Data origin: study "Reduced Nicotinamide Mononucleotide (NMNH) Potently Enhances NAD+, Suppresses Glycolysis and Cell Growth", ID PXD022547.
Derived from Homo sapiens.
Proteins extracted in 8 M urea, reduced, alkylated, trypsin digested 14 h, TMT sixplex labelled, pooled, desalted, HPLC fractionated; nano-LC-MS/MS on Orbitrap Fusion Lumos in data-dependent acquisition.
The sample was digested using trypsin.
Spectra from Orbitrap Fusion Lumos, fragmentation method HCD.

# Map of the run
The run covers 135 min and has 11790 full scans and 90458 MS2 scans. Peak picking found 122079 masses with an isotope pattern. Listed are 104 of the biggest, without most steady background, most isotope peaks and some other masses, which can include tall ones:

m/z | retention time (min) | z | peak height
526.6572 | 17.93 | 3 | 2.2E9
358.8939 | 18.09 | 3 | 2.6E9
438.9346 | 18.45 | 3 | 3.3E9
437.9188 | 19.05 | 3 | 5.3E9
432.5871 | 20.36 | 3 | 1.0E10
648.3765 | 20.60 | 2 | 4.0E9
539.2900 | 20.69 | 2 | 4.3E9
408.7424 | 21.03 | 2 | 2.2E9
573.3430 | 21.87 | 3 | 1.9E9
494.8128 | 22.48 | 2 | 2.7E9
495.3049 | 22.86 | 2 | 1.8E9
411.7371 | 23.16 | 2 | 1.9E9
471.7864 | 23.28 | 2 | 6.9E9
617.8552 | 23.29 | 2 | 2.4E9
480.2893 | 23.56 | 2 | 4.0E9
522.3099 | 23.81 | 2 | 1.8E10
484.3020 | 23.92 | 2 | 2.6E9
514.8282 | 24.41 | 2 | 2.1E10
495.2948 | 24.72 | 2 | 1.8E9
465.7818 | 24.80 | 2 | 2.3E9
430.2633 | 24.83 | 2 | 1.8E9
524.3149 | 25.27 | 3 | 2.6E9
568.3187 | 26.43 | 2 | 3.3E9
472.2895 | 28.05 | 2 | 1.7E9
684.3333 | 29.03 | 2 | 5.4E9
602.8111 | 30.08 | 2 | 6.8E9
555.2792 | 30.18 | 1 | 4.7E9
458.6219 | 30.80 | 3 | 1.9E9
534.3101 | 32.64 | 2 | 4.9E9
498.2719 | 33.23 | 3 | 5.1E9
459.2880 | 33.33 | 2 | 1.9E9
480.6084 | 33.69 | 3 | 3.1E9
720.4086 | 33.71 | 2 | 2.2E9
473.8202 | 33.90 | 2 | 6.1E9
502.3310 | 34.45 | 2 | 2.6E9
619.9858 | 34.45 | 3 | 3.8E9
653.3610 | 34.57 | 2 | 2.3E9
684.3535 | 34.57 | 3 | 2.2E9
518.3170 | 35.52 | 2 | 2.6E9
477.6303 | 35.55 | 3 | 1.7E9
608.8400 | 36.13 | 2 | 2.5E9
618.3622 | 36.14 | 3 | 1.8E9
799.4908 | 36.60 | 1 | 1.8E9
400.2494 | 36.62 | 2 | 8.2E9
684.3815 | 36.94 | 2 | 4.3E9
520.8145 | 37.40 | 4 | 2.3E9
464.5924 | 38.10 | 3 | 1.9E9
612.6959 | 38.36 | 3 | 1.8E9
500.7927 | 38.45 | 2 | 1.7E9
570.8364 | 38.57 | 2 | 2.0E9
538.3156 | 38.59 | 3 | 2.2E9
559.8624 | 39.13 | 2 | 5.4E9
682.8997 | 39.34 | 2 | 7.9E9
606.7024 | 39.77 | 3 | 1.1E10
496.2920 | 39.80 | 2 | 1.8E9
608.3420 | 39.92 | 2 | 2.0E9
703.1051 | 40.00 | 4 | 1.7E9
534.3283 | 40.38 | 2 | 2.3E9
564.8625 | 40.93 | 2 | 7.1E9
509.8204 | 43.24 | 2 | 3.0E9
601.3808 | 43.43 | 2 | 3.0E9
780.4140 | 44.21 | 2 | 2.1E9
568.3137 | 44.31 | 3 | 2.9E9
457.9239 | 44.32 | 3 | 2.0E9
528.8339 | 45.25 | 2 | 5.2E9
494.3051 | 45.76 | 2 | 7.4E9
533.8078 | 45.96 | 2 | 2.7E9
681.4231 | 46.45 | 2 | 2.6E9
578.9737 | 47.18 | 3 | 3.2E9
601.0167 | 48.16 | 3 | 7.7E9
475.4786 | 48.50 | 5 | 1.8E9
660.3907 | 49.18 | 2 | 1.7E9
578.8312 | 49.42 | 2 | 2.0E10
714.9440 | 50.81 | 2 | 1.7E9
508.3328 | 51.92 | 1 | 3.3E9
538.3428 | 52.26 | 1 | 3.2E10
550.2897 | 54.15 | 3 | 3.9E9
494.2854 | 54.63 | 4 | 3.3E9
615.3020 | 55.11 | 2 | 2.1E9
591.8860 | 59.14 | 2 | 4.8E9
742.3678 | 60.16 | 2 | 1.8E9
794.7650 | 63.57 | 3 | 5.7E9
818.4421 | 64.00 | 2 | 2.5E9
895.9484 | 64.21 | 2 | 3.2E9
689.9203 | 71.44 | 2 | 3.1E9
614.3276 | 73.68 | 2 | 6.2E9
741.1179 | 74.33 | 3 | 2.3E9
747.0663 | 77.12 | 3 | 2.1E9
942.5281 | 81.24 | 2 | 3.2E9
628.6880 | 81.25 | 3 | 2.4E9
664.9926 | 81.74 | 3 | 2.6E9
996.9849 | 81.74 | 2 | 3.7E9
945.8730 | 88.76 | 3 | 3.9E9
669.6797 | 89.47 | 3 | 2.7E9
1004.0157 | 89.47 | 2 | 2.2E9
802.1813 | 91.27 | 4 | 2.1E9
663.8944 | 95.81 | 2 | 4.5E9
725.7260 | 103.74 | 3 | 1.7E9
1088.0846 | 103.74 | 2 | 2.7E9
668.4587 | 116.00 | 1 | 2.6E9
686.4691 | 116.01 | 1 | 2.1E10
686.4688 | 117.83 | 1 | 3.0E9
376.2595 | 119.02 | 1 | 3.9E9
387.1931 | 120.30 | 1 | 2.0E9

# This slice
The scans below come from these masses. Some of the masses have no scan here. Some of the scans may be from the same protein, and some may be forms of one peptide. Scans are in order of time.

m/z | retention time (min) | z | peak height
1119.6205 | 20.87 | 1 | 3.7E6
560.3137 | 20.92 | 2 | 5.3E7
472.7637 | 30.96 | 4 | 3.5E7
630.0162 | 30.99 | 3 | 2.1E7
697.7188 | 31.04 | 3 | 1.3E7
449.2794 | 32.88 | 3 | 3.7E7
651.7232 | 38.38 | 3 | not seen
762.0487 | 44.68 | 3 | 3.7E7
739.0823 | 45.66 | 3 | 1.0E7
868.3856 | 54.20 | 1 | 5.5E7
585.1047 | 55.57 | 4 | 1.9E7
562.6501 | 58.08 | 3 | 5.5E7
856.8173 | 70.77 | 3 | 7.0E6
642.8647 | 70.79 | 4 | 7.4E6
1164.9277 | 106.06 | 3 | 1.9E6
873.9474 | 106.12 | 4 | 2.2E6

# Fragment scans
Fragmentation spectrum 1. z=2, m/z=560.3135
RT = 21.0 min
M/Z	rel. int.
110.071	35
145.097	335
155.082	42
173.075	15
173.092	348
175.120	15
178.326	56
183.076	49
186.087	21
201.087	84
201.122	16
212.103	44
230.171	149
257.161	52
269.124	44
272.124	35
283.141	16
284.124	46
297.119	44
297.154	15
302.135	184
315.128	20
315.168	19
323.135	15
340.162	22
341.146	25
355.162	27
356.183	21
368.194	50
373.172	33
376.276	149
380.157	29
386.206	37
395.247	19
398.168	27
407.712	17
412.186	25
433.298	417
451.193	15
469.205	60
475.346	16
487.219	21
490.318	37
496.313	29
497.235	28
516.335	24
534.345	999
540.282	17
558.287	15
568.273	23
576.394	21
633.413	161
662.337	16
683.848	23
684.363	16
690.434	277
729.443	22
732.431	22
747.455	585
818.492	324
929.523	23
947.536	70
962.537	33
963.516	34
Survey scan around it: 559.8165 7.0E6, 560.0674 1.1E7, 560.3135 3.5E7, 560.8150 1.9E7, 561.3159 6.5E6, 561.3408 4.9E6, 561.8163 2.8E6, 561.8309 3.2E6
Peak annotations:
376.276 y1 +K(tmt)
433.298 y2 +G
534.345 y3 +T
633.413 y4 +V
690.434 y5 +G
747.455 y6 +G
818.492 y7 +A
947.536 y8 +E
173.092 b2 +TA
302.135 b3 +E
373.172 b4 +A
487.219 b6 +GG
516.335 y3-H2O
729.443 y6-H2O
929.523 y8-H2O
155.082 b2-H2O
284.124 b3-H2O
355.162 b4-H2O
412.186 b5-H2O
469.205 b6-H2O
568.273 b7-H2O
145.097 a2
183.076 int(AE-H2O)
186.087 int(AGG)
201.087 int(AE)
201.122 int(VT)
272.124 int(AEA)
315.128 int(EAGG)
315.168 int(GGVT)
230.171 tag ion
Candidate: TAEAGGVTGK(tmt)
Probability: 99%
Source protein: Poly [ADP-ribose] polymerase 1 (PARP1, P09874)

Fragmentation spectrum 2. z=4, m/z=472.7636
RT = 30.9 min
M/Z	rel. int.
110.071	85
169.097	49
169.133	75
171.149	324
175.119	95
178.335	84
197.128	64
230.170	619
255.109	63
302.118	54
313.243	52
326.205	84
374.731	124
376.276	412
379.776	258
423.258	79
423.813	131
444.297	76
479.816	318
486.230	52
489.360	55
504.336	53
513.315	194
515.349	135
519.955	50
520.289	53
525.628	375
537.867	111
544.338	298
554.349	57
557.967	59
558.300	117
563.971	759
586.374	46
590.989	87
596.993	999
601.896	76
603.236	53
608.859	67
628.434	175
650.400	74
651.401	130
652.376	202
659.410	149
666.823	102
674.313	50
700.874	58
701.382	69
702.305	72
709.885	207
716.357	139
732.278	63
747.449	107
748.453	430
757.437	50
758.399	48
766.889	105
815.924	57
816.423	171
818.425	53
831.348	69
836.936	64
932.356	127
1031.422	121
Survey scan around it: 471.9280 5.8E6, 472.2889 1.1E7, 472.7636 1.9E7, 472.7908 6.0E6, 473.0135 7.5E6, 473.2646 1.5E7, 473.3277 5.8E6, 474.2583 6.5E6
Peak annotations:
376.276 y1 +K(tmt)
379.776 y4 2+ +IIR
444.297 y5 2+ +E
479.816 y6 2+ +A
544.338 y7 2+ +E
608.859 y8 2+ +E
652.376 y9 2+ +S
709.885 y10 2+ +D
525.628 y11 3+ +R
563.971 y12 3+ +D
596.993 y13 3+ +V
515.349 y2-NH3
628.434 y3-NH3
836.936 y12-NH3 2+
171.149 a2
486.230 int(VDRD)
230.170 tag ion
Candidate: VVDRDSEEAEIIRK(tmt)
Probability: 99%
Source protein: Poly [ADP-ribose] polymerase 1 (PARP1, P09874)

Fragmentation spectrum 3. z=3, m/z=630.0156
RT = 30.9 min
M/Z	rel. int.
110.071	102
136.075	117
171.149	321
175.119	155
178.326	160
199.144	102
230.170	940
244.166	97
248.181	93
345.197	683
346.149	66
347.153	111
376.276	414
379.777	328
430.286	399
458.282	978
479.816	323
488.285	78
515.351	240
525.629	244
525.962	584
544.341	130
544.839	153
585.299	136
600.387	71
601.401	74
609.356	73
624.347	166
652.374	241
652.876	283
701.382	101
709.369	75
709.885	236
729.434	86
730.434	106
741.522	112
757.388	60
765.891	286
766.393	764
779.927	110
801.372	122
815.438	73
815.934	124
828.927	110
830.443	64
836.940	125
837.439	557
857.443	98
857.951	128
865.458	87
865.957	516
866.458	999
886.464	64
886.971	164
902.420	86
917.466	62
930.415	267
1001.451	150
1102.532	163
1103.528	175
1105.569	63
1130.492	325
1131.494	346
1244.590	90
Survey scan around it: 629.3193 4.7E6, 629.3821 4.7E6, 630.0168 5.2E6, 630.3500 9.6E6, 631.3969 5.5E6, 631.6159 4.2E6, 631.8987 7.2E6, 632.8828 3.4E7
The same neutral mass as scan 2, at another charge and at about the same time. Recurring here: that scan's y1, y4 2+, y6 2+, y7 2+, y9 2+, y10 2+ and y11 3+.
Peak annotations:
376.276 y1 +K(tmt)
379.777 y4 2+ +IIR
479.816 y6 2+ +AE
544.341 y7 2+ +E
652.374 y9 2+ +SE
709.885 y10 2+ +D
525.629 y11 3+ +R
199.144 b2 +VV
585.299 b5 +DRD
801.372 b7 +SE
930.415 b8 +E
1001.451 b9 +A
1130.492 b10 +E
515.351 y2-NH3
741.522 y4-NH3
701.382 y10-NH3 2+
836.940 y12-NH3 2+
886.464 y13-NH3 2+
171.149 a2
902.420 a8
624.347 p-NH3 3+
230.170 tag ion
544.839 y7 2+ 13C
652.876 y9 2+ 13C
1131.494 b10 13C
Candidate: VVDRDSEEAEIIRK(tmt)
Probability: 99%
Source protein: Poly [ADP-ribose] polymerase 1 (PARP1, P09874)

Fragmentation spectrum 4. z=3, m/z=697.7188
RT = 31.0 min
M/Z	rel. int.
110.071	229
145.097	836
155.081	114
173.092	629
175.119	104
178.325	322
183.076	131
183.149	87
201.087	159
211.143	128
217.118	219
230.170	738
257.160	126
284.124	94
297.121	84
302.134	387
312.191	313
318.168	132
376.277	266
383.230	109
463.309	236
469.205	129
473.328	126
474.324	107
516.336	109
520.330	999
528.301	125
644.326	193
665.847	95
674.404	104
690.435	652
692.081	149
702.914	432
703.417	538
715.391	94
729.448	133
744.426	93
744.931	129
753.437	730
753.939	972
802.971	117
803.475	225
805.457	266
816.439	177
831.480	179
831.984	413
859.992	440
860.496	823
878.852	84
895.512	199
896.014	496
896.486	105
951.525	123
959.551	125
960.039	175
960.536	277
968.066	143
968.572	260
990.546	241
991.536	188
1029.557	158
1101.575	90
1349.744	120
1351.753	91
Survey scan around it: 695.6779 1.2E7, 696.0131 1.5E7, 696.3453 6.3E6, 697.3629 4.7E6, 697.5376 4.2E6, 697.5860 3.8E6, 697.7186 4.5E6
Relative to scan 1, this peptide measures about 971.52 Da heavier. Shared peaks include that scan's b2, b3 and y1.
Peak annotations:
376.277 y1 +K(tmt)
463.309 y2 +S
520.330 y3 +G
690.435 y5 +GI
805.457 y6 +D
990.546 y8 +GQ
674.404 y9 2+ +K(tmt)
702.914 y10 2+ +G
753.437 y11 2+ +T
802.971 y12 2+ +V
831.480 y13 2+ +G
859.992 y14 2+ +G
895.512 y15 2+ +A
960.039 y16 2+ +E
173.092 b2 +TA
302.134 b3 +E
744.426 y11-H2O 2+
744.931 y11-NH3 2+
951.525 y16-NH3 2+
155.081 b2-H2O
284.124 b3-H2O
469.205 b6-H2O
145.097 a2
183.076 int(AE-H2O)
201.087 int(AE)
516.336 int(TGK(tmt))
230.170 tag ion
703.417 y10 2+ 13C
753.939 y11 2+ 13C
803.475 y12 2+ 13C
860.496 y14 2+ 13C
960.536 y16 2+ 13C
Candidate: TAEAGGVTGK(tmt)GQDGIGSK(tmt)
Probability: 99%
Source protein: Poly [ADP-ribose] polymerase 1 (PARP1, P09874)

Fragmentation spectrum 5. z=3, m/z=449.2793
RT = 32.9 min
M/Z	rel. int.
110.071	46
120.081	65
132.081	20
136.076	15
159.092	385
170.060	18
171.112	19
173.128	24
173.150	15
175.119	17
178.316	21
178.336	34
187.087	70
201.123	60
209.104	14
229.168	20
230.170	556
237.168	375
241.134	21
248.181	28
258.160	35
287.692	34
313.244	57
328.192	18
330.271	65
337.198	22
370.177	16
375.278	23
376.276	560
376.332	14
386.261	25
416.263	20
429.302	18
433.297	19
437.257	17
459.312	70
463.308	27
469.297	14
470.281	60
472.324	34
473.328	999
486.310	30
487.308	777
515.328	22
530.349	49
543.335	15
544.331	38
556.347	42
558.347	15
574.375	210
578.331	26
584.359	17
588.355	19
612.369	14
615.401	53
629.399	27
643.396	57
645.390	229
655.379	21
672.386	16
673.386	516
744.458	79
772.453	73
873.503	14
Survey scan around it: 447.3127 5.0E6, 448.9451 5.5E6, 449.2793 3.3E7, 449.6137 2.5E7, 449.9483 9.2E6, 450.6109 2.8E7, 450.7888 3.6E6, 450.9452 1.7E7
Peak annotations:
376.276 y1 +K(tmt)
473.328 y2 +P
237.168 y2 2+
574.375 y3 +T
287.692 y3 2+
487.308 b2 +K(tmt)E
673.386 b3 +W
337.198 b3 2+
772.453 b4 +V
873.503 b5 +T
437.257 b5 2+
469.297 b2-H2O
470.281 b2-NH3
655.379 b3-H2O
328.192 b3-H2O 2+
330.271 a1
459.312 a2
645.390 a3
744.458 a4
173.128 int(VT-CO)
201.123 int(VT)
159.092 imm(W)
230.170 tag ion
Candidate: K(tmt)EWVTPK(tmt)
Probability: 50%
Close rivals: other, 50%
Source protein: Poly [ADP-ribose] polymerase 1 (PARP1, P09874), if the peptide is right

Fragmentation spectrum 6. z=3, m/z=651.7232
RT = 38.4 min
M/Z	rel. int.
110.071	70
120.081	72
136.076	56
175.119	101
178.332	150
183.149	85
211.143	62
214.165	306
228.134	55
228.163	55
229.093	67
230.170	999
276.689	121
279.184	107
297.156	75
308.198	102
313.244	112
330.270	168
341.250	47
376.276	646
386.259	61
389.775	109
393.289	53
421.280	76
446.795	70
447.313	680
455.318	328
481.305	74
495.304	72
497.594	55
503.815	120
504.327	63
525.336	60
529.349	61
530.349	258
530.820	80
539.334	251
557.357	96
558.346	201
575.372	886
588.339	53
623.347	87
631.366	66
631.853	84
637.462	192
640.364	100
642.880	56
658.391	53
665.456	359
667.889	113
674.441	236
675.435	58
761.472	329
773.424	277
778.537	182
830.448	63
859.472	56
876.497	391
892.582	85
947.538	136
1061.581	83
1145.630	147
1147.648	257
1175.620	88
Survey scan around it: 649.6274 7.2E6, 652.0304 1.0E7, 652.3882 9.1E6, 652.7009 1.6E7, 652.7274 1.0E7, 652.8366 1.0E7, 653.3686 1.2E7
Peak annotations:
376.276 y1 +K(tmt)
447.313 y2 +A
575.372 y3 +Q
674.441 y4 +V
761.472 y5 +S
876.497 y6 +D
947.538 y7 +A
1061.581 y8 +N
1175.620 y9 +N
455.318 b2 +K(tmt)P
228.163 b2 2+
276.689 b3 2+ +P
665.456 b4 +L
778.537 b5 +L
389.775 b5 2+
892.582 b6 +N
446.795 b6 2+
503.815 b7 2+ +N
539.334 b8 2+ +A
640.364 b10 2+ +DS
557.357 y3-H2O
558.346 y3-NH3
859.472 y6-NH3
495.304 b7-NH3 2+
530.820 b8-NH3 2+
588.339 b9-NH3 2+
631.853 b10-NH3 2+
330.270 a1
637.462 a4
183.149 int(PL-CO)
211.143 int(PL)
228.134 int(LN)
229.093 int(NN)
308.198 int(PPL)
421.280 int(PPLL)
623.347 int(PLLNNA)
230.170 tag ion
Candidate: K(tmt)PPLLNNADSVQAK(tmt)
Probability: 75%
Close rivals: (tmt)-KPPLLNNADSVQAK(tmt), 25%
The site of the modification is ambiguous.
Source protein: Poly [ADP-ribose] polymerase 1 (PARP1, P09874)

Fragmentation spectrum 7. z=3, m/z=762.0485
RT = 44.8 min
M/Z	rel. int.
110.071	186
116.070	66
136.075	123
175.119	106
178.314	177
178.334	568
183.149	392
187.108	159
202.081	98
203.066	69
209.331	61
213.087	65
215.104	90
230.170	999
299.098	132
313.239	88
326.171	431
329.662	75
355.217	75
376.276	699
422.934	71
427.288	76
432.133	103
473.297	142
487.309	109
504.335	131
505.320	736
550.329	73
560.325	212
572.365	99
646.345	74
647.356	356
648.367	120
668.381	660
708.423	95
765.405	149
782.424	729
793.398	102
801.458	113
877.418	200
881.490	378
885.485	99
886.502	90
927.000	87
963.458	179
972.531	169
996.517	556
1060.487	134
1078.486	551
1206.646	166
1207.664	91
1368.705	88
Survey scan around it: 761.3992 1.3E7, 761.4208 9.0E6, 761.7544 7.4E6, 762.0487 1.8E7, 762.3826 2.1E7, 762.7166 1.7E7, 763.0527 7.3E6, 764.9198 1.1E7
Peak annotations:
376.276 y1 +K(tmt)
505.320 y2 +E
668.381 y3 +Y
782.424 y4 +N
881.490 y5 +V
996.517 y6 +D
1206.646 y8 +PI
927.000 y12 2+
202.081 b3 +GGS
432.133 b5 +DD
963.458 b8 +SSK(tmt)
1078.486 b9 +D
487.309 y2-H2O
765.405 y4-NH3
299.098 b4-H2O
1060.487 b9-H2O
187.108 int(DV-CO)
203.066 int(SD)
213.087 int(DP)
215.104 int(DV)
326.171 int(DPI)
560.325 int(SK(tmt)D)
647.356 int(DSSK(tmt))
136.075 imm(Y)
230.170 tag ion
Candidate: GGSDDSSK(tmt)DPIDVNYEK(tmt)
Probability: 99%
Source protein: Poly [ADP-ribose] polymerase 1 (PARP1, P09874)

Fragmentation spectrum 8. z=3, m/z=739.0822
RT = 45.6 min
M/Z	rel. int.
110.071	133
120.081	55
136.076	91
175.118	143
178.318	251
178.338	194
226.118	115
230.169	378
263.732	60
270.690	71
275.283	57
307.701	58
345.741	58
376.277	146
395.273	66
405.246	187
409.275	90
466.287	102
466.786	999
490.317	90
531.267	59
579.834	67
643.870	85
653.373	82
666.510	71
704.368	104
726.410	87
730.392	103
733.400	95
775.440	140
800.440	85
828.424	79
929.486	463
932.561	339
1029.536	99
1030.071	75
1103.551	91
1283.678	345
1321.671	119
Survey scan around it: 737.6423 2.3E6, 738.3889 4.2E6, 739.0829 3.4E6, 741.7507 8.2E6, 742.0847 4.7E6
Peak annotations:
175.118 y1 +R
704.368 y6
800.440 b5
929.486 b6 +E
643.870 b7 2+ +K(tmt)
733.400 p-NH3 3+
230.169 tag ion
Candidate: K(tmt)MVDPEK(tmt)PQLGMIDR
Probability: 55%
Close rivals: (tmt)-KMVDPEK(tmt)PQLGMIDR, 15%; other, 30%
The site of the modification is ambiguous.
Source protein: Poly [ADP-ribose] polymerase 1 (PARP1, P09874), if the peptide is right

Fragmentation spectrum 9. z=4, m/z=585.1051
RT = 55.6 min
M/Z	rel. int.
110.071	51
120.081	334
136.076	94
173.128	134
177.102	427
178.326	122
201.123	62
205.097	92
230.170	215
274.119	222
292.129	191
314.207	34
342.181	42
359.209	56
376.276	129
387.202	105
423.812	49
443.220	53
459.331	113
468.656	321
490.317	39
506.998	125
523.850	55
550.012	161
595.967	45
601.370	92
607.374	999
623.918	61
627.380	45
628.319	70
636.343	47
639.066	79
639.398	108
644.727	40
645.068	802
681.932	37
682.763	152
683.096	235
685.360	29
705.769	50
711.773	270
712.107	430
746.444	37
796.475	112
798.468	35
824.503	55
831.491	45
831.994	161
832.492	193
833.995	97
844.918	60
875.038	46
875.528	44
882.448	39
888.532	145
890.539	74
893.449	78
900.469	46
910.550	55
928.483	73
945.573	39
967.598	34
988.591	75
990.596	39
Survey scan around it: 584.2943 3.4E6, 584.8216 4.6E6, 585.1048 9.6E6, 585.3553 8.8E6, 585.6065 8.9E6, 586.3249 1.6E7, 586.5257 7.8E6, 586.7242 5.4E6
Peak annotations:
376.276 y1 +K(tmt)
423.812 y3 2+ +LK(tmt)
459.331 y4 2+ +A
523.850 y5 2+ +E
468.656 y6 3+ +K(tmt)
506.998 y7 3+ +D
550.012 y8 3+ +E
875.038 y9 2+ +T
910.550 y10 2+ +A
607.374 y10 3+
645.068 y11 3+ +L
682.763 y12 3+ +L
711.773 y13 3+ +S
205.097 b2 +GF
292.129 b3 +S
274.119 b3-H2O
387.202 b4-H2O
177.102 a2
173.128 int(SL-CO)
201.123 int(SL)
314.207 int(SLL)
120.081 imm(F)
230.170 tag ion
683.096 y12 3+ 13C
712.107 y13 3+ 13C
Candidate: GFSLLATEDK(tmt)EALK(tmt)K(tmt)
Probability: 99%
Source protein: Poly [ADP-ribose] polymerase 1 (PARP1, P09874)

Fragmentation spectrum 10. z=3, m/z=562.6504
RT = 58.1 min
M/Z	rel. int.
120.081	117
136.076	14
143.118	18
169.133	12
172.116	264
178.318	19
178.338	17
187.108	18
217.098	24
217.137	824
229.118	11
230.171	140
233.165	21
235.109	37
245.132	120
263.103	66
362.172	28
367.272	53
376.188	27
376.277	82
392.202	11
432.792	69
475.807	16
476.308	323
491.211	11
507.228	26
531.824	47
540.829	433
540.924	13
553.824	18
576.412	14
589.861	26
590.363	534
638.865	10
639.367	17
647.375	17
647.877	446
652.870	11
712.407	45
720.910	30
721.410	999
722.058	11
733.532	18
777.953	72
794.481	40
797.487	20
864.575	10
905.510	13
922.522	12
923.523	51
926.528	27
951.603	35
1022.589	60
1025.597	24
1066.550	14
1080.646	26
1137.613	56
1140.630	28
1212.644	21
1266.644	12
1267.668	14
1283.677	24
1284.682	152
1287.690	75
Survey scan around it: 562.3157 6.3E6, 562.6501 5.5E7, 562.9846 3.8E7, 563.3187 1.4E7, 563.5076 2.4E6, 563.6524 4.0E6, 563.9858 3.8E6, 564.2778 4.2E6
Peak annotations:
376.277 y1 +K(tmt)
733.532 y2 +K(tmt)
367.272 y2 2+
864.575 y3 +M
432.792 y3 2+
951.603 y4 +S
476.308 y4 2+
1080.646 y5 +E
540.829 y5 2+
590.363 y6 2+ +V
647.877 y7 2+ +D
721.410 y8 2+ +F
777.953 y9 2+ +I
245.132 b2 +MI
392.202 b3 +F
507.228 b4 +D
531.824 y5-H2O 2+
639.367 y7-NH3 2+
712.407 y8-H2O 2+
217.137 a2
229.118 int(VE)
235.109 int(FD-CO)
263.103 int(FD)
362.172 int(FDV)
376.188 int(IFD)
491.211 int(FDVE)
120.081 imm(F)
230.171 tag ion
Candidate: MIFDVESMK(tmt)K(tmt)
Probability: 99%
Source protein: Poly [ADP-ribose] polymerase 1 (PARP1, P09874)

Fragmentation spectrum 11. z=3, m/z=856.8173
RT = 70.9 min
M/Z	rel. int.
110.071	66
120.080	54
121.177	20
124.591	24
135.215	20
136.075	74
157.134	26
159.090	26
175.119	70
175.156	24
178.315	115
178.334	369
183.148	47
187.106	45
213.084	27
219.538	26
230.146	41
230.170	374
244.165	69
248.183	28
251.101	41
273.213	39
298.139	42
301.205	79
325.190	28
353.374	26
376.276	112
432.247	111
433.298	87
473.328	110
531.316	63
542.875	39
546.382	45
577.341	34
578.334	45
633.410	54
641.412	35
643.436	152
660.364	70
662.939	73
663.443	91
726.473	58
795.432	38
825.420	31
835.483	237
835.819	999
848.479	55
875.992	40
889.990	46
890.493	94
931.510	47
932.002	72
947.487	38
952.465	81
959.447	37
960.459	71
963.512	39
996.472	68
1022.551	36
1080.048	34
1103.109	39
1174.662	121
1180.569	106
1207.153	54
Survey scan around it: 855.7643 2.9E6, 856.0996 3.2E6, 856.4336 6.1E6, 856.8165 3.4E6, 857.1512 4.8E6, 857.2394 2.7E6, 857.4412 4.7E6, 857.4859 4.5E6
Peak annotations:
376.276 y1 +K(tmt)
433.298 y2 +G
546.382 y3 +L
643.436 y4 +P
301.205 b1 +(tmt)-A
432.247 b2 +M
531.316 b3 +V
660.364 b4 +E
952.465 b6 +YE
1180.569 b8 +ID
889.990 b11 2+ +LQK(tmt)
963.512 b12 2+ +M(ox)
726.473 y5-CH4SO
273.213 a1
835.483 p-CH4SO 3+
136.075 imm(Y)
230.170 tag ion
890.493 b11 2+ 13C
Candidate: (tmt)-AMVEYEIDLQK(tmt)M(ox)PLGK(tmt)
Probability: 99%
Source protein: Poly [ADP-ribose] polymerase 1 (PARP1, P09874)

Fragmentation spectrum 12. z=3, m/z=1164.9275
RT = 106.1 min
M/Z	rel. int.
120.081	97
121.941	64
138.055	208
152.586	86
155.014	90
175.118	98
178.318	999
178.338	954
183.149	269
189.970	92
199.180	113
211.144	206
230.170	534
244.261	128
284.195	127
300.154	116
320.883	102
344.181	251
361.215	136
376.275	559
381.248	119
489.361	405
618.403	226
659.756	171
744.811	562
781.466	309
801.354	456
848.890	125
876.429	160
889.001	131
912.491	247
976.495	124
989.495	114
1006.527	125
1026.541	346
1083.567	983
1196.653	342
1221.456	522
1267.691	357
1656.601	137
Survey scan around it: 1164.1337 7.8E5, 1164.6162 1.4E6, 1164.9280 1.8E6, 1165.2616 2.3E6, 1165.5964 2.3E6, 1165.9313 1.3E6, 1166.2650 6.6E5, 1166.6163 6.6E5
Peak annotations:
376.275 y1 +K(tmt)
489.361 y2 +L
618.403 y3 +E
781.466 y4 +Y
1026.541 y6 +NM
1083.567 y7 +G
1196.653 y8 +L
1267.691 y9 +A
1221.456 b11
659.756 b12 2+ +P
744.811 b14 2+ +IG
801.354 b15 2+ +L
848.890 b16-H2O 2+
183.149 int(PI-CO)
211.144 int(PI)
284.195 int(IGL)
300.154 int(LGE)
381.248 int(PIGL)
230.170 tag ion
Candidate: SANYC(cam)HTSQGDPIGLILLGEVALGNMYELK(tmt)
Probability: 90%
Source protein: Poly [ADP-ribose] polymerase 1 (PARP1, P09874)

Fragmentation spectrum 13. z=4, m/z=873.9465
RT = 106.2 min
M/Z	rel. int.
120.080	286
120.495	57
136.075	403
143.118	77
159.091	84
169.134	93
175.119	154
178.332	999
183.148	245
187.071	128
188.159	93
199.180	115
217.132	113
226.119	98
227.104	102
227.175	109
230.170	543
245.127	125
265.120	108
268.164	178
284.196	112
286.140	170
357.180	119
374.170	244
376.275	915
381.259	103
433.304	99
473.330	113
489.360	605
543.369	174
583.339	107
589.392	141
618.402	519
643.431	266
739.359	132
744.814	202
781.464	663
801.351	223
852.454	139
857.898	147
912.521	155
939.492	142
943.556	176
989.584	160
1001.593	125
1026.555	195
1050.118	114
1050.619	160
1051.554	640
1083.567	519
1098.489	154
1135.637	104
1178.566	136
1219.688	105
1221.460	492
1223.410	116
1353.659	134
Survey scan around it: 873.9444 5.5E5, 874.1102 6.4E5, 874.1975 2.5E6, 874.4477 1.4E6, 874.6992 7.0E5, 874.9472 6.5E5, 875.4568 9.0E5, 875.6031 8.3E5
The same neutral mass as scan 12, at another charge and at about the same time. The peaks in common include scan 12's b14 2+, b15 2+, y1, y2, y3, y4, y6 and y7.
Peak annotations:
376.275 y1 +K(tmt)
489.360 y2 +L
618.402 y3 +E
781.464 y4 +Y
1026.555 y6 +NM
1083.567 y7 +G
1221.460 b11
744.814 b14 2+ +PIG
801.351 b15 2+ +L
857.898 b16 2+ +I
245.127 a3
268.164 int(PIG)
284.196 int(IGL)
286.140 int(GEV)
357.180 int(GEVA)
374.170 int(TSQG)
136.075 imm(Y)
230.170 tag ion
Candidate: SANYC(cam)HTSQGDPIGLILLGEVALGNMYELK(tmt)
Probability: 90%
Source protein: Poly [ADP-ribose] polymerase 1 (PARP1, P09874)

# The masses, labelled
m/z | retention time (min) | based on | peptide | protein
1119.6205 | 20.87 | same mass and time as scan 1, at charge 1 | TAEAGGVTGK(tmt) | PARP1
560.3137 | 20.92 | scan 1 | TAEAGGVTGK(tmt) | PARP1
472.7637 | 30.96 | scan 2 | VVDRDSEEAEIIRK(tmt) | PARP1
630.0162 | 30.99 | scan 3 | VVDRDSEEAEIIRK(tmt) | PARP1
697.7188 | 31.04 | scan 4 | TAEAGGVTGK(tmt)GQDGIGSK(tmt) | PARP1
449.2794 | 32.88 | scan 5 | K(tmt)EWVTPK(tmt) (uncertain) | PARP1, if the peptide is right
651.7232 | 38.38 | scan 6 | K(tmt)PPLLNNADSVQAK(tmt) (site uncertain) | PARP1
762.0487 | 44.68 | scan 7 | GGSDDSSK(tmt)DPIDVNYEK(tmt) | PARP1
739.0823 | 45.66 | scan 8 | K(tmt)MVDPEK(tmt)PQLGMIDR (uncertain) | PARP1, if the peptide is right
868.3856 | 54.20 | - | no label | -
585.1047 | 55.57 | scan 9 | GFSLLATEDK(tmt)EALK(tmt)K(tmt) | PARP1
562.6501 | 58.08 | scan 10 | MIFDVESMK(tmt)K(tmt) | PARP1
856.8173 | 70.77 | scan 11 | (tmt)-AMVEYEIDLQK(tmt)M(ox)PLGK(tmt) | PARP1
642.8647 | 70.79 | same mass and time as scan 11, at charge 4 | (tmt)-AMVEYEIDLQK(tmt)M(ox)PLGK(tmt) | PARP1
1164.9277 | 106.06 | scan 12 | SANYC(cam)HTSQGDPIGLILLGEVALGNMYELK(tmt) | PARP1
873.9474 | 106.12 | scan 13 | SANYC(cam)HTSQGDPIGLILLGEVALGNMYELK(tmt) | PARP1

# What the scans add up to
- Scans 1, 2, 3, 4, 6, 7, 9, 10, 11, 12 and 13: 9 peptides of Poly [ADP-ribose] polymerase 1 (PARP1, P09874). These scans cover residues 88-105, 183-197, 675-700, 748-761, 780-796, 803-816 and 904-933 of its 1014 residues. Scans 5 and 8 may belong here too.